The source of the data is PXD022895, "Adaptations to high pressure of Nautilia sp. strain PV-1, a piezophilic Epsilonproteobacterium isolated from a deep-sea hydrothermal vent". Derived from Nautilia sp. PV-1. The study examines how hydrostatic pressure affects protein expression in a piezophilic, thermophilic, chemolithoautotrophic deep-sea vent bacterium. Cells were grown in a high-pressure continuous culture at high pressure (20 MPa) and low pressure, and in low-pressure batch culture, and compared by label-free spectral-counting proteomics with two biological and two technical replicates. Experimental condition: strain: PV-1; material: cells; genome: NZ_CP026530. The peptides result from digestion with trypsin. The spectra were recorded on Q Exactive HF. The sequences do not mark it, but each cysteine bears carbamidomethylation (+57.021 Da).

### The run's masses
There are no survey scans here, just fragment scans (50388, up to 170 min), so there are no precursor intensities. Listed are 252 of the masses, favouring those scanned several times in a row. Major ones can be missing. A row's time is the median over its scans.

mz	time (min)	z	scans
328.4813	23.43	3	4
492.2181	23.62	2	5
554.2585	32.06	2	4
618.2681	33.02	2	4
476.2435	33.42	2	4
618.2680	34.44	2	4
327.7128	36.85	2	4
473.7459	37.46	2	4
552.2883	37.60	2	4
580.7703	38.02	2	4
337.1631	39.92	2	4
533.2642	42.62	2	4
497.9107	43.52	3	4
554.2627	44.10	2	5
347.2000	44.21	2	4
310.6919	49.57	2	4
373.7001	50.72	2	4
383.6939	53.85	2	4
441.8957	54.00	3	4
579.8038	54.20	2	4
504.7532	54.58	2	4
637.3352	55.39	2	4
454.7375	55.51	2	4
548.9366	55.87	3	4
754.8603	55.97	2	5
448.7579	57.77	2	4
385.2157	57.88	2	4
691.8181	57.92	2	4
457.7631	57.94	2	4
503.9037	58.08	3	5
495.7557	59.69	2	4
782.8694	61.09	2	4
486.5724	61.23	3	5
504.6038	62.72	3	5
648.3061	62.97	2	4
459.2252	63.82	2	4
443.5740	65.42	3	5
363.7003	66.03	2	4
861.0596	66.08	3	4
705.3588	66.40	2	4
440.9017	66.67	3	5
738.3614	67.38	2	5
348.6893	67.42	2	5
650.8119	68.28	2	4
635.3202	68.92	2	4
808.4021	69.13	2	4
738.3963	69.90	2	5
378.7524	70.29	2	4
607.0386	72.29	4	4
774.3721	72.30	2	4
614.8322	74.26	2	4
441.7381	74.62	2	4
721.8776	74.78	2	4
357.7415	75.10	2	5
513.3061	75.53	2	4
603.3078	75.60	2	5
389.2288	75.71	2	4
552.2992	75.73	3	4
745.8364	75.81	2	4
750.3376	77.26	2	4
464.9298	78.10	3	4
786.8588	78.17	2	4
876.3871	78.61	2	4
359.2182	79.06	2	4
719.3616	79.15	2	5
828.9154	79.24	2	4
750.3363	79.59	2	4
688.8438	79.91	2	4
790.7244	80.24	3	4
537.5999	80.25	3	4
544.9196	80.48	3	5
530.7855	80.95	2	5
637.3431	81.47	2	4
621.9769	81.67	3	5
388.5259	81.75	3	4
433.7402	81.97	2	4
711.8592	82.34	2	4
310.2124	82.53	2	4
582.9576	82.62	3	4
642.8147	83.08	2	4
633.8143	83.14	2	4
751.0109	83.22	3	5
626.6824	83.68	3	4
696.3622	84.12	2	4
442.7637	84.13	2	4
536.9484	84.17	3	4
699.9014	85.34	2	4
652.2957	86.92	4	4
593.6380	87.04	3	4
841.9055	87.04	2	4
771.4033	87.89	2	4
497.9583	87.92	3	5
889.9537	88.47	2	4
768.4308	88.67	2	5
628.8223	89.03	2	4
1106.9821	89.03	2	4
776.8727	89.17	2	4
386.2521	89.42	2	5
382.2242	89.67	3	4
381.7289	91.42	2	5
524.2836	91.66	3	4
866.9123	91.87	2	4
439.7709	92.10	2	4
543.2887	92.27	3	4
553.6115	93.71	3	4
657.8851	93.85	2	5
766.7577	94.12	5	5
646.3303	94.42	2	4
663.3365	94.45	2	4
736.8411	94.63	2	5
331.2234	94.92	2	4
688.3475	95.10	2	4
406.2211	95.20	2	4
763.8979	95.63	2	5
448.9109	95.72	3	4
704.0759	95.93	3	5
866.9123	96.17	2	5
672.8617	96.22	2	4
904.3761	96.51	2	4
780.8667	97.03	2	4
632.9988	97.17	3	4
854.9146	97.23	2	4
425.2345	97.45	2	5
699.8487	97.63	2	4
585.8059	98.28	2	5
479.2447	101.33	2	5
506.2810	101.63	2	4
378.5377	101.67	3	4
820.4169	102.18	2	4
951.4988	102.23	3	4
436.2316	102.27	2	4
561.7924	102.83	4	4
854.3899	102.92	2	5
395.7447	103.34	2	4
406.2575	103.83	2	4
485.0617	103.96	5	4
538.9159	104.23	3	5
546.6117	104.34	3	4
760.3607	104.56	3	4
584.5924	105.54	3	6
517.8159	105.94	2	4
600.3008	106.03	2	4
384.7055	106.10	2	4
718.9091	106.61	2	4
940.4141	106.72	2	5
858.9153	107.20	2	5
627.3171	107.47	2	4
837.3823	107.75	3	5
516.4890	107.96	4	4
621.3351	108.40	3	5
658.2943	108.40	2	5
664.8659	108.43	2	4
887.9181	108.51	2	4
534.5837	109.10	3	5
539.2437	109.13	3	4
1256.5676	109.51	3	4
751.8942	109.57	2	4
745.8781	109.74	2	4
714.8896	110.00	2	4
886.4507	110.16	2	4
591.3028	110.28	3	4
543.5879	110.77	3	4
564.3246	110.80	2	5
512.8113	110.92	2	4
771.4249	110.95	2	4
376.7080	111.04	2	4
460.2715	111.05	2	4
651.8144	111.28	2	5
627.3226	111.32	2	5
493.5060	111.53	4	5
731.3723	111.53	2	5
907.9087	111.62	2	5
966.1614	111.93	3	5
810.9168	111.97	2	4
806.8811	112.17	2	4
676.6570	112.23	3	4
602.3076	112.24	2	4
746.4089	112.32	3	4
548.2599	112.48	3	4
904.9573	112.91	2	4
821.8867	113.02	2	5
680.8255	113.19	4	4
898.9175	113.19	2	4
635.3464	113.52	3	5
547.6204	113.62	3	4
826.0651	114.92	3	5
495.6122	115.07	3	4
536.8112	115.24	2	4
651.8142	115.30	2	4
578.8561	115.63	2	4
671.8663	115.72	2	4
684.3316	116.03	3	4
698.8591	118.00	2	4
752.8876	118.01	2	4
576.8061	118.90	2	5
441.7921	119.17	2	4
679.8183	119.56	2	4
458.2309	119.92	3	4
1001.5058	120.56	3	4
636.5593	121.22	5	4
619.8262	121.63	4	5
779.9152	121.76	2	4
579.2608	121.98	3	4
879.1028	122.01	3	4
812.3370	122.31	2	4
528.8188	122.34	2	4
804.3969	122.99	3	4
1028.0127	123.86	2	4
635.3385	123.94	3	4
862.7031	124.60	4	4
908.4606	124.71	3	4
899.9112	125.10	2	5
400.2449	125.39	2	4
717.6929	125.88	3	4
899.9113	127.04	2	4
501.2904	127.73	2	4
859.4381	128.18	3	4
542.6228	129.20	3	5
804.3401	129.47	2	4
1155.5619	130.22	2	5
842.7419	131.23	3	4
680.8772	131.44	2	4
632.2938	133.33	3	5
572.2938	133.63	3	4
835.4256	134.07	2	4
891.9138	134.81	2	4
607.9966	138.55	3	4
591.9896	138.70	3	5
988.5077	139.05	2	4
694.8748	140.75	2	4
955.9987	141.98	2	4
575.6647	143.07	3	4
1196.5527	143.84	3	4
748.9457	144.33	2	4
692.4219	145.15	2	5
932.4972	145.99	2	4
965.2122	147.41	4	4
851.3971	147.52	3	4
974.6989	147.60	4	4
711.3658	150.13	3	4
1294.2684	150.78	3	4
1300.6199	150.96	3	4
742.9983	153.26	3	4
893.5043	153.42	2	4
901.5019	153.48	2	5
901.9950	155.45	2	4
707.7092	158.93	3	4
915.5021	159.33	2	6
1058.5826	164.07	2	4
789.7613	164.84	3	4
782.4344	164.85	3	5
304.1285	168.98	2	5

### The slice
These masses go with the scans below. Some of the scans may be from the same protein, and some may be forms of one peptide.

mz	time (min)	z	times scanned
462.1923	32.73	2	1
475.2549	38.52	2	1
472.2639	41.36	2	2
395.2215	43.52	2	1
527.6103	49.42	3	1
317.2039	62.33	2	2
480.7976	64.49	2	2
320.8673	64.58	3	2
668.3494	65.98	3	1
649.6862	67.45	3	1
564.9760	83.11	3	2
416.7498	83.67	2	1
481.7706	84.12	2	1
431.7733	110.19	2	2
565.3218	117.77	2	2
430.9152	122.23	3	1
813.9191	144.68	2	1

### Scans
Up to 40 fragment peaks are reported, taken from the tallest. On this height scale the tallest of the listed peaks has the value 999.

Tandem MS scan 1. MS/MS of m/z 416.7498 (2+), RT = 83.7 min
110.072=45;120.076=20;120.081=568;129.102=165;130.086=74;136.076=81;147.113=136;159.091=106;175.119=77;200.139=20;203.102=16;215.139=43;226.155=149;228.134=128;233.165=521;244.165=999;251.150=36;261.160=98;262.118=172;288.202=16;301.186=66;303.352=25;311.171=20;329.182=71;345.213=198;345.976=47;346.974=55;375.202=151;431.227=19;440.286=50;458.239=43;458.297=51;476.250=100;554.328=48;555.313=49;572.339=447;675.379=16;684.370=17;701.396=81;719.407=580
Fragment annotation:
| m/z | ion |
|---|---|
| 120.081 | Imm-F |
| 129.102 | y1-H2O |
| 130.086 | y1-NH3 |
| 147.113 | y1 |
| 200.139 | int NL-CO |
| 215.139 | int LT |
| 226.155 | y2-H2O |
| 228.134 | int NL |
| 233.165 | a2 |
| 244.165 | y2 |
| 261.160 | b2 |
| 262.118 | int FN |
| 311.171 | int NLT-H2O |
| 329.182 | int NLT |
| 345.213 | y3 |
| 375.202 | b3 |
| 440.286 | y4-H2O |
| 458.297 | y4 |
| 476.250 | int FNLT |
| 554.328 | y5-H2O |
| 555.313 | y5-NH3 |
| 572.339 | y5 |
| 701.396 | y6-H2O |
| 719.407 | y6 |
Proposed sequence: IFNLTPK
Chance of being right: 99%
From: S-adenosylmethionine synthase (metK, B9L8D3, Nautilia profundicola)

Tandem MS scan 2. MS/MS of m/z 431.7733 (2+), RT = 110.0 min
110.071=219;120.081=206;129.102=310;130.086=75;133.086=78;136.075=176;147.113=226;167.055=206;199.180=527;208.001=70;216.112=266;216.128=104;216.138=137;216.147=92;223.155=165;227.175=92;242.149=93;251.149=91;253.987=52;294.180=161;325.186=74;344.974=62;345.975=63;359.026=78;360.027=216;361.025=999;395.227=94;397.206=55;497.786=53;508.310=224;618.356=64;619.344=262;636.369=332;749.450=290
Fragment annotation:
| m/z | ion |
|---|---|
| 120.081 | Imm-F |
| 129.102 | y1-H2O |
| 130.086 | y1-NH3 |
| 147.113 | y1 |
| 199.180 | a2 |
| 227.175 | b2 |
| 242.149 | int LQ |
| 294.180 | y2 |
| 395.227 | y3 |
| 508.310 | y4 |
| 618.356 | y5-H2O |
| 619.344 | y5-NH3 |
| 636.369 | y5 |
| 749.450 | y6 |
Proposed sequence: ILQLTFK
Chance of being right: 99%
From: RNA polymerase sigma factor SigA (sigA, B9L8S3, Nautilia profundicola)

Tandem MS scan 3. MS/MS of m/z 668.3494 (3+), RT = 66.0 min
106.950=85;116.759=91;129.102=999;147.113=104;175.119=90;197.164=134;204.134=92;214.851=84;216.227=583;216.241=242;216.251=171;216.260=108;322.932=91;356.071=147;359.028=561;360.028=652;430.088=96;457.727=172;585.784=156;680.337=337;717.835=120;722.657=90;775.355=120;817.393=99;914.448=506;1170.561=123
Fragment annotation:
| m/z | ion |
|---|---|
| 129.102 | y1-H2O |
| 147.113 | y1 |
| 204.134 | y2 |
| 457.727 | y10 2+ |
| 585.784 | y14 2+ |
| 680.337 | y8 |
| 717.835 | y16 2+ |
| 775.355 | y17 2+ |
| 817.393 | y9 |
| 914.448 | y10 |
| 1170.561 | y14 |
Proposed sequence: KIIVDTYGGAAPHGGGAFSGK
Chance of being right: 90%
From: S-adenosylmethionine synthase (metK, B9L8D3, Nautilia profundicola)

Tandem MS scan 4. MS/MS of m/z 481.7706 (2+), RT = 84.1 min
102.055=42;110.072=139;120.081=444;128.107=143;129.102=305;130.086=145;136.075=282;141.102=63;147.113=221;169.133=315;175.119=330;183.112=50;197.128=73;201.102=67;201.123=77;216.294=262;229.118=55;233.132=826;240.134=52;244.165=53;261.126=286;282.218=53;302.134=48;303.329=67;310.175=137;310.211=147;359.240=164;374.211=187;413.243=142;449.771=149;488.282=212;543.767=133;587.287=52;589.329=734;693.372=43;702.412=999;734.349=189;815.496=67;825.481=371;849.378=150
Fragment annotation:
| m/z | ion |
|---|---|
| 102.055 | Imm-E |
| 175.119 | y1 |
| 197.128 | b2-CH4SO |
| 233.132 | a2 |
| 261.126 | b2 |
| 302.134 | int TEA |
| 310.211 | b3-CH4SO |
| 359.240 | y3 |
| 374.211 | b3 |
| 449.771 | p-CH4SO 2+ |
| 488.282 | y4 |
| 589.329 | y5 |
| 702.412 | y6 |
| 815.496 | y7 |
Proposed sequence: M[+15.9949]LLTEALR
Chance of being right: 99%
From: L-aspartate oxidase (NAMH_0985, B9L9S7, Nautilia profundicola)

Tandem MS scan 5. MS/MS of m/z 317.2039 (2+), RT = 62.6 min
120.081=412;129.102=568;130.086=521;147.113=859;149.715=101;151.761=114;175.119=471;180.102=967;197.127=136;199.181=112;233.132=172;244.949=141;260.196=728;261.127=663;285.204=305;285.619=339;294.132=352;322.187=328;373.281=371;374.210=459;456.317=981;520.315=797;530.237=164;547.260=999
Fragment annotation: none
Proposed sequence: unknown

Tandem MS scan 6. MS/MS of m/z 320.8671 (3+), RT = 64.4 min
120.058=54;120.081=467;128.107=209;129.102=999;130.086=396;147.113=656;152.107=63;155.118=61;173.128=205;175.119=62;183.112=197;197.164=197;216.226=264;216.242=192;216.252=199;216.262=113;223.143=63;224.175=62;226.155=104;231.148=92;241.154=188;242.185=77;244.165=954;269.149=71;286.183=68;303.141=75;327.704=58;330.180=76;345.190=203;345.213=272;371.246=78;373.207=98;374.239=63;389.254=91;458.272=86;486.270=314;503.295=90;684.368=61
Against scan 1, the neutral mass is about 128.09 Da heavier. Recurring here: scan 1's y1, y2 and y3. Shifted by that mass: scan 1's b2 to 389.254 (b3 here), b3 to 503.295 (b4 here).
Fragment annotation:
| m/z | ion |
|---|---|
| 120.081 | Imm-F |
| 129.102 | y1-H2O |
| 130.086 | y1-NH3 |
| 147.113 | y1 |
| 224.175 | b2-H2O |
| 226.155 | y2-H2O |
| 242.185 | b2 |
| 244.165 | y2 |
| 345.213 | y3 |
| 371.246 | b3-H2O |
| 389.254 | b3 |
| 486.270 | b4-NH3 |
| 503.295 | b4 |
Proposed sequence: KIFNLTPK
Chance of being right: 99%
From: S-adenosylmethionine synthase (metK, B9L8D3, Nautilia profundicola)

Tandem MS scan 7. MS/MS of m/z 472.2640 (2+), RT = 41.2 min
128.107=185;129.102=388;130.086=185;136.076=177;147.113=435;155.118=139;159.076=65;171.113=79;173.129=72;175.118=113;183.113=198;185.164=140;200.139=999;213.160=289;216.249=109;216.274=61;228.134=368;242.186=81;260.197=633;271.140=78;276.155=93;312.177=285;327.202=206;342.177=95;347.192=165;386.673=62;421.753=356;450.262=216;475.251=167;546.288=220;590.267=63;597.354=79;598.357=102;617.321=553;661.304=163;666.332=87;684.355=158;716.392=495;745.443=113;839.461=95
Fragment annotation: none
Proposed sequence: no peptide assigned

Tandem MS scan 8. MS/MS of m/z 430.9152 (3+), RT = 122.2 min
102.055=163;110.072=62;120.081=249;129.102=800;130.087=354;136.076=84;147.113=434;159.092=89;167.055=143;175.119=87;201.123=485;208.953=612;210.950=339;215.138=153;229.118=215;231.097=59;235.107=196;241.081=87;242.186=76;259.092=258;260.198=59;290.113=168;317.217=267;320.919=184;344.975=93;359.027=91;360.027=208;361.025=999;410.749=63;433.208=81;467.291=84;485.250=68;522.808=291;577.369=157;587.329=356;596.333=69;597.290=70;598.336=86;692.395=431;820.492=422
Fragment annotation:
| m/z | ion |
|---|---|
| 102.055 | Imm-E |
| 120.081 | Imm-F |
| 129.102 | y1-H2O |
| 130.087 | y1-NH3 |
| 147.113 | y1 |
| 201.123 | a2 |
| 229.118 | b2 |
| 231.097 | int EE-CO |
| 241.081 | int EE-H2O |
| 242.186 | y2-H2O |
| 259.092 | int EE |
| 260.198 | y2 |
| 317.217 | y3 |
| 410.749 | y7 2+ |
| 433.208 | int DFLG |
| 467.291 | y8 2+ |
| 522.808 | y9-H2O 2+ |
| 577.369 | y5 |
| 587.329 | y10-H2O 2+ |
| 596.333 | y10 2+ |
| 692.395 | y6 |
| 820.492 | y7 |
Proposed sequence: VEEIKDFLGLK
Chance of being right: 99%
From: S-adenosylmethionine synthase (metK, B9L8D3, Nautilia profundicola)

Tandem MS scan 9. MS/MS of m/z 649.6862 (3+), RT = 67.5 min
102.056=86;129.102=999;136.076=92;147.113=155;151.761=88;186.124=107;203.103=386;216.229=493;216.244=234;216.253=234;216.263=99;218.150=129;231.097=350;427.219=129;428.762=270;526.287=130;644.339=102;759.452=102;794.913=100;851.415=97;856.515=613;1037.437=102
Fragment annotation:
| m/z | ion |
|---|---|
| 102.056 | Imm-E |
| 129.102 | y1-H2O |
| 136.076 | Imm-Y |
| 147.113 | y1 |
| 218.150 | y2 |
| 427.219 | int EPSL |
| 428.762 | y8 2+ |
| 526.287 | int PSLEV |
| 856.515 | y8 |
Proposed sequence: KYVQEEGKEPSLEVIAK
Chance of being right: 90%
From: RNA polymerase sigma factor SigA (sigA, B9L8S3, Nautilia profundicola)

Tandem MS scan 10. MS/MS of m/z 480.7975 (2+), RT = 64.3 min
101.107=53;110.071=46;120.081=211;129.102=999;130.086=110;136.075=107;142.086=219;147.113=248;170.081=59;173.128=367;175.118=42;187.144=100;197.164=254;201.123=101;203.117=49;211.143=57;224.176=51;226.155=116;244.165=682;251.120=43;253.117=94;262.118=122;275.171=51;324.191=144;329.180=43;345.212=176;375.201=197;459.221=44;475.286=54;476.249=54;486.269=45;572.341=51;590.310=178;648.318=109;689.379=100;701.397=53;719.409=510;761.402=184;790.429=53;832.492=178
The same neutral mass as scan 6, in a different charge state and at about the same time. The peaks in common include that scan's y1, y2 and y3.
Fragment annotation:
| m/z | ion |
|---|---|
| 101.107 | a1 |
| 120.081 | Imm-F |
| 129.102 | y1-H2O |
| 130.086 | y1-NH3 |
| 147.113 | y1 |
| 224.176 | b2-H2O |
| 226.155 | y2-H2O |
| 244.165 | y2 |
| 329.180 | int NLT |
| 345.212 | y3 |
| 375.201 | int IFN |
| 476.249 | int FNLT |
| 486.269 | b4-NH3 |
| 572.341 | y5 |
| 701.397 | y6-H2O |
| 719.409 | y6 |
| 832.492 | y7 |
Proposed sequence: KIFNLTPK
Chance of being right: 99%
From: S-adenosylmethionine synthase (metK, B9L8D3, Nautilia profundicola)

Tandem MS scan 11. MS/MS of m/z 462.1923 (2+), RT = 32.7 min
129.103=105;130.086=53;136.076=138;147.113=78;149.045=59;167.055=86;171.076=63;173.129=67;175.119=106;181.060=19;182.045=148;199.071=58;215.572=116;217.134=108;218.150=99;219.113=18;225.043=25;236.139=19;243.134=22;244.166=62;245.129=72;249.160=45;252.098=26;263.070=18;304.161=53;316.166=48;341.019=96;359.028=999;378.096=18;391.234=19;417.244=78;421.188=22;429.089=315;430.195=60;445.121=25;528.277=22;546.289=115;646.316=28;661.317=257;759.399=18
Fragment annotation:
| m/z | ion |
|---|---|
| 175.119 | y1 |
| 199.071 | b2-CH4SO |
| 263.070 | b2 |
| 304.161 | y2 |
| 378.096 | b3 |
| 417.244 | y3 |
| 430.195 | p-CH4SO 2+ |
| 528.277 | y4-H2O |
| 546.289 | y4 |
| 661.317 | y5 |
Proposed sequence: DM[+15.9949]DELER
Chance of being right: 99%
From: RNA polymerase sigma factor SigA (sigA, B9L8S3, Nautilia profundicola)

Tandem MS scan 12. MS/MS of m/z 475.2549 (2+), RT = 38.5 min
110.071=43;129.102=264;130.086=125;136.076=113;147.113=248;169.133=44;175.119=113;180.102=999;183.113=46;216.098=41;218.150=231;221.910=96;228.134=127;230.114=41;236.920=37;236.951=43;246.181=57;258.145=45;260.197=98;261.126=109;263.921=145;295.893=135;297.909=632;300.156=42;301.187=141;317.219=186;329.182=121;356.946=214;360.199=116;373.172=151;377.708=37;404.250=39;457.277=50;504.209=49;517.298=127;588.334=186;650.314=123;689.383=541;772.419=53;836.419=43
Fragment annotation:
| m/z | ion |
|---|---|
| 129.102 | y1-H2O |
| 130.086 | y1-NH3 |
| 147.113 | y1 |
| 218.150 | y2 |
| 261.126 | b2 |
| 300.156 | int AEV |
| 317.219 | y3 |
| 373.172 | int TAAE |
| 517.298 | y5 |
| 588.334 | y6 |
| 689.383 | y7 |
| 772.419 | y8-CH4SO |
| 836.419 | y8 |
Proposed sequence: LM[+15.9949]TAAEVAK
Chance of being right: 99%
From: RNA polymerase sigma factor SigA (sigA, B9L8S3, Nautilia profundicola)

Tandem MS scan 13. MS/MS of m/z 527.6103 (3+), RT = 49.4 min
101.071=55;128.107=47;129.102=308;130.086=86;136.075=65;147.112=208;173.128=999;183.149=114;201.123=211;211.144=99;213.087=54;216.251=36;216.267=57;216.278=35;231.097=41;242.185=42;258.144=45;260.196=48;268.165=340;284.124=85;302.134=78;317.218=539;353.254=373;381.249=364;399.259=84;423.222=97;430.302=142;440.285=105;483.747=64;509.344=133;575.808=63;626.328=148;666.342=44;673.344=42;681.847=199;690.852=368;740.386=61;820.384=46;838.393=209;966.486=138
Fragment annotation:
| m/z | ion |
|---|---|
| 129.102 | y1-H2O |
| 130.086 | y1-NH3 |
| 147.112 | y1 |
| 173.128 | a2 |
| 201.123 | b2 |
| 213.087 | int ET-H2O |
| 231.097 | int ET |
| 242.185 | int LK |
| 258.144 | y2-H2O |
| 284.124 | int ETA-H2O |
| 302.134 | int ETA |
| 423.222 | y3 |
| 483.747 | y8 2+ |
| 575.808 | y10 2+ |
| 626.328 | y11 2+ |
| 666.342 | y5 |
| 681.847 | y12-H2O 2+ |
| 690.852 | y12 2+ |
| 740.386 | y13 2+ |
| 820.384 | y7-H2O |
| 838.393 | y7 |
| 966.486 | y8 |
Proposed sequence: TVETALKGDKDFEK
Chance of being right: 99%
From: RNA polymerase sigma factor SigA (sigA, B9L8S3, Nautilia profundicola)

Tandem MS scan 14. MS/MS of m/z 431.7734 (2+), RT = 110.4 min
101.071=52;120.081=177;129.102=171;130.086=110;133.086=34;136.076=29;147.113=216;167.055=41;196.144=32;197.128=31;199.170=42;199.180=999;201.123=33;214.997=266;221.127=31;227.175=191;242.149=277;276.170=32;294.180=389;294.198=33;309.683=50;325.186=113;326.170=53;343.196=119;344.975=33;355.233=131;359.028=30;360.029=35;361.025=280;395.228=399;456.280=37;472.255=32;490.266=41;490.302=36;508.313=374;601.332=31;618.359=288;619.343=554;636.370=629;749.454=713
Same precursor as scan 2 and at about the same time. Shared peaks include that scan's b2, y1, y2, y3, y4, y5 and y6.
Fragment annotation:
| m/z | ion |
|---|---|
| 101.071 | Imm-Q |
| 120.081 | Imm-F |
| 129.102 | y1-H2O |
| 130.086 | y1-NH3 |
| 147.113 | y1 |
| 199.180 | a2 |
| 227.175 | b2 |
| 242.149 | int LQ |
| 276.170 | y2-H2O |
| 294.180 | y2 |
| 309.683 | y5-H2O 2+ |
| 325.186 | int QLT-H2O |
| 343.196 | int QLT |
| 355.233 | b3 |
| 395.228 | y3 |
| 456.280 | int LQLT |
| 490.266 | int QLTF |
| 490.302 | y4-H2O |
| 508.313 | y4 |
| 618.359 | y5-H2O |
| 619.343 | y5-NH3 |
| 636.370 | y5 |
| 749.454 | y6 |
Proposed sequence: ILQLTFK
Chance of being right: 99%
From: RNA polymerase sigma factor SigA (sigA, B9L8S3, Nautilia profundicola)

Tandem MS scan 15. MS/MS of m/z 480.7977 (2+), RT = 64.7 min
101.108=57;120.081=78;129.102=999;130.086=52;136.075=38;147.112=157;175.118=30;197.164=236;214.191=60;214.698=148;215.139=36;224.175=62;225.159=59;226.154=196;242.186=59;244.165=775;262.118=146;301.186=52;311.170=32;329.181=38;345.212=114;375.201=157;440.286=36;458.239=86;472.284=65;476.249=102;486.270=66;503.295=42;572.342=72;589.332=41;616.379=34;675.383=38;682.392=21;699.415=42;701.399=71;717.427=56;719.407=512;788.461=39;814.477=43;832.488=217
The same precursor as scan 10 and at about the same time. Shared peaks include scan 10's y1, y2, y3, y5, y6 and y7.
Fragment annotation:
| m/z | ion |
|---|---|
| 101.108 | a1 |
| 120.081 | Imm-F |
| 129.102 | y1-H2O |
| 130.086 | y1-NH3 |
| 147.112 | y1 |
| 214.191 | a2 |
| 215.139 | int LT |
| 224.175 | b2-H2O |
| 225.159 | b2-NH3 |
| 226.154 | y2-H2O |
| 242.186 | b2 |
| 244.165 | y2 |
| 262.118 | int FN |
| 311.170 | int NLT-H2O |
| 329.181 | int NLT |
| 345.212 | y3 |
| 375.201 | int IFN |
| 440.286 | y4-H2O |
| 472.284 | p-NH3 2+ |
| 476.249 | int FNLT |
| 486.270 | b4-NH3 |
| 503.295 | b4 |
| 572.342 | y5 |
| 616.379 | b5 |
| 699.415 | b6-H2O |
| 701.399 | y6-H2O |
| 717.427 | b6 |
| 719.407 | y6 |
| 814.477 | b7 |
| 832.488 | y7 |
Proposed sequence: KIFNLTPK
Chance of being right: 99%
From: S-adenosylmethionine synthase (metK, B9L8D3, Nautilia profundicola)

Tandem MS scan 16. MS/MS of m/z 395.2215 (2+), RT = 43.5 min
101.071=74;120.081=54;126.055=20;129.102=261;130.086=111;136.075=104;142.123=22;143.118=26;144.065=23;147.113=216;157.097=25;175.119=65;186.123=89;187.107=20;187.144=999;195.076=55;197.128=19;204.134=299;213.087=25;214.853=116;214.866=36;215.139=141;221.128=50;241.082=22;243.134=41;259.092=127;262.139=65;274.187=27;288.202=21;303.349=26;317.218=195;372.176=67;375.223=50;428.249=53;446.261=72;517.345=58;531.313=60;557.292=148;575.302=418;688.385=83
Fragment annotation:
| m/z | ion |
|---|---|
| 129.102 | y1-H2O |
| 130.086 | y1-NH3 |
| 147.113 | y1 |
| 186.123 | y2-H2O |
| 187.107 | y2-NH3 |
| 187.144 | a2 |
| 197.128 | b2-H2O |
| 204.134 | y2 |
| 215.139 | b2 |
| 241.082 | int EE-H2O |
| 243.134 | int LE |
| 259.092 | int EE |
| 317.218 | y3 |
| 372.176 | int LEE |
| 428.249 | y4-H2O |
| 446.261 | y4 |
| 557.292 | y5-H2O |
| 575.302 | y5 |
| 688.385 | y6 |
Proposed sequence: TLEEIGK
Chance of being right: 99%
From: RNA polymerase sigma factor SigA (sigA, B9L8S3, Nautilia profundicola)

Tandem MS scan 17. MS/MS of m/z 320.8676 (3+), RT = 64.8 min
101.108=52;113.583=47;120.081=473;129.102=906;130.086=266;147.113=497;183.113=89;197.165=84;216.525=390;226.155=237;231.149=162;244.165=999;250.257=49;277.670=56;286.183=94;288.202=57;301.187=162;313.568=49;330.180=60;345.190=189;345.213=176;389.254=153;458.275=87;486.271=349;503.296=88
The same neutral mass as scan 15, in a different charge state and at about the same time. The peaks in common include scan 15's b4, y1, y2 and y3.
Fragment annotation:
| m/z | ion |
|---|---|
| 101.108 | a1 |
| 120.081 | Imm-F |
| 129.102 | y1-H2O |
| 130.086 | y1-NH3 |
| 147.113 | y1 |
| 226.155 | y2-H2O |
| 244.165 | y2 |
| 277.670 | y5-H2O 2+ |
| 345.213 | y3 |
| 389.254 | b3 |
| 486.271 | b4-NH3 |
| 503.296 | b4 |
Proposed sequence: KIFNLTPK
Chance of being right: 99%
From: S-adenosylmethionine synthase (metK, B9L8D3, Nautilia profundicola)

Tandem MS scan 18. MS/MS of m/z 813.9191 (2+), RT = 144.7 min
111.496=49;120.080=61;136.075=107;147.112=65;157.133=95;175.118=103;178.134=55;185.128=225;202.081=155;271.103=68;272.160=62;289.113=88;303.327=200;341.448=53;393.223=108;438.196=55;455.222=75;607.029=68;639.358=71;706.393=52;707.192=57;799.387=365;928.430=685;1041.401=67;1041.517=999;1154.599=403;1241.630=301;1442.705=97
Fragment annotation:
| m/z | ion |
|---|---|
| 120.080 | Imm-F |
| 157.133 | a2 |
| 175.118 | y1 |
| 185.128 | b2 |
| 202.081 | int SN |
| 271.103 | int SNS-H2O |
| 272.160 | b3 |
| 289.113 | int SNS |
| 393.223 | y3 |
| 455.222 | b5-H2O |
| 639.358 | y5 |
| 799.387 | y6 |
| 928.430 | y7 |
| 1041.517 | y8 |
| 1154.599 | y9 |
| 1241.630 | y10 |
| 1442.705 | y12 |
Proposed sequence: LASNSLLECFVFAR
Chance of being right: 99%
From: L-aspartate oxidase (NAMH_0985, B9L9S7, Nautilia profundicola)

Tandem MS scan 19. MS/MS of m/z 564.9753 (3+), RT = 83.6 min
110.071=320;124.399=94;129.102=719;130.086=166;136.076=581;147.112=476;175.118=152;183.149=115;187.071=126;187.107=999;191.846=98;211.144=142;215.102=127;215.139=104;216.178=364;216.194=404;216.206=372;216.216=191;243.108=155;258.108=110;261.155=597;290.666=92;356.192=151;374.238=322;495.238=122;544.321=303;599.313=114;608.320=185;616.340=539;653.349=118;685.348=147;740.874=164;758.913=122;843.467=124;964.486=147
Fragment annotation:
| m/z | ion |
|---|---|
| 110.071 | Imm-H |
| 129.102 | y1-H2O |
| 130.086 | y1-NH3 |
| 147.112 | y1 |
| 183.149 | a2 |
| 211.144 | b2 |
| 261.155 | y2 |
| 356.192 | int INQ |
| 374.238 | y3 |
| 495.238 | int PIHM[+15.9949] |
| 544.321 | b5-CH4SO |
| 599.313 | y5-NH3 |
| 608.320 | b5 |
| 616.340 | y5 |
| 653.349 | y11-CH4SO 2+ |
| 685.348 | y11 2+ |
| 843.467 | y7 |
| 964.486 | b8 |
Proposed sequence: IPIHM[+15.9949]IENINQINK
Chance of being right: 99%
From: RNA polymerase sigma factor SigA (sigA, B9L8S3, Nautilia profundicola)

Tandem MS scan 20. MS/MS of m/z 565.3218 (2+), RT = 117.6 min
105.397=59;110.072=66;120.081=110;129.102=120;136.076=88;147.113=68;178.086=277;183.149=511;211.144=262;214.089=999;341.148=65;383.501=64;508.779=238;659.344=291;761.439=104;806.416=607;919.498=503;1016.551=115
Fragment annotation:
| m/z | ion |
|---|---|
| 120.081 | Imm-F |
| 183.149 | a2 |
| 211.144 | b2 |
| 508.779 | y8 2+ |
| 659.344 | y5 |
| 806.416 | y6 |
| 919.498 | y7 |
| 1016.551 | y8 |
Proposed sequence: LPLFNEQLR
Chance of being right: 99%
From: RNA polymerase sigma factor SigA (sigA, B9L8S3, Nautilia profundicola)

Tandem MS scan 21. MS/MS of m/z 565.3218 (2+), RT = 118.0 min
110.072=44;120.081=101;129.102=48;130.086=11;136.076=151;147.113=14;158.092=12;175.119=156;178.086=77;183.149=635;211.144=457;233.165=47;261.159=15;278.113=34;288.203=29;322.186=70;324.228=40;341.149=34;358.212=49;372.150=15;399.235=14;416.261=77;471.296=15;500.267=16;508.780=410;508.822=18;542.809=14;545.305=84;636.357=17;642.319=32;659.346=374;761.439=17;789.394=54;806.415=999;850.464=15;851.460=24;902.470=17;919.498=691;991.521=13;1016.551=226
Same precursor as scan 20 and at about the same time. Shared peaks include scan 20's b2, y5, y6, y7, y8 and y8 2+.
Fragment annotation:
| m/z | ion |
|---|---|
| 120.081 | Imm-F |
| 158.092 | y1-NH3 |
| 175.119 | y1 |
| 183.149 | a2 |
| 211.144 | b2 |
| 233.165 | int LF-CO |
| 261.159 | int LF |
| 288.203 | y2 |
| 324.228 | b3 |
| 358.212 | int PLF |
| 372.150 | int NEQ |
| 399.235 | y3-NH3 |
| 416.261 | y3 |
| 471.296 | b4 |
| 500.267 | y8-NH3 2+ |
| 508.780 | y8 2+ |
| 545.305 | y4 |
| 642.319 | y5-NH3 |
| 659.346 | y5 |
| 789.394 | y6-NH3 |
| 806.415 | y6 |
| 902.470 | y7-NH3 |
| 919.498 | y7 |
| 1016.551 | y8 |
Proposed sequence: LPLFNEQLR
Chance of being right: 99%
From: RNA polymerase sigma factor SigA (sigA, B9L8S3, Nautilia profundicola)

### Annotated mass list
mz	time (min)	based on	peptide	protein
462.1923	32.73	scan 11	DM[+15.9949]DELER	sigA
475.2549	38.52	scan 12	LM[+15.9949]TAAEVAK	sigA
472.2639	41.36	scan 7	no label	-
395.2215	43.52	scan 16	TLEEIGK	sigA
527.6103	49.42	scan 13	TVETALKGDKDFEK	sigA
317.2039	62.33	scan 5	no label	-
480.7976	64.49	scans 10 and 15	KIFNLTPK	metK
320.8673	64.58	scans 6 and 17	KIFNLTPK	metK
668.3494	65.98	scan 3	KIIVDTYGGAAPHGGGAFSGK	metK
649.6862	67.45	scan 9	KYVQEEGKEPSLEVIAK	sigA
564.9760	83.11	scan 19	IPIHM[+15.9949]IENINQINK	sigA
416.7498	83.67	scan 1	IFNLTPK	metK
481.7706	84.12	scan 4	M[+15.9949]LLTEALR	L-aspartate oxidase (B9L9S7)
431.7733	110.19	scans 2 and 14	ILQLTFK	sigA
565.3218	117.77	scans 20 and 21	LPLFNEQLR	sigA
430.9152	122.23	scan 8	VEEIKDFLGLK	metK
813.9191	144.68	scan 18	LASNSLLECFVFAR	L-aspartate oxidase (B9L9S7)

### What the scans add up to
- Scans 1, 3, 6, 8, 10, 15 and 17: 4 peptides of S-adenosylmethionine synthase (metK, B9L8D3, Nautilia profundicola). These scans cover residues 244-264, 330-337 and 372-382 of its 382 residues.
- Scans 2, 9, 11, 12, 13, 14, 16, 19, 20 and 21: 8 peptides of RNA polymerase sigma factor SigA (sigA, B9L8S3, Nautilia profundicola). These scans cover residues 51-59, 223-229, 233-239, 263-276, 285-293, 442-455, 459-475 and 563-569 of its 604 residues.
- Scans 4 and 18: 2 peptides of L-aspartate oxidase (NAMH_0985, B9L9S7, Nautilia profundicola). These scans cover residues 229-236 and 359-372 of its 475 residues.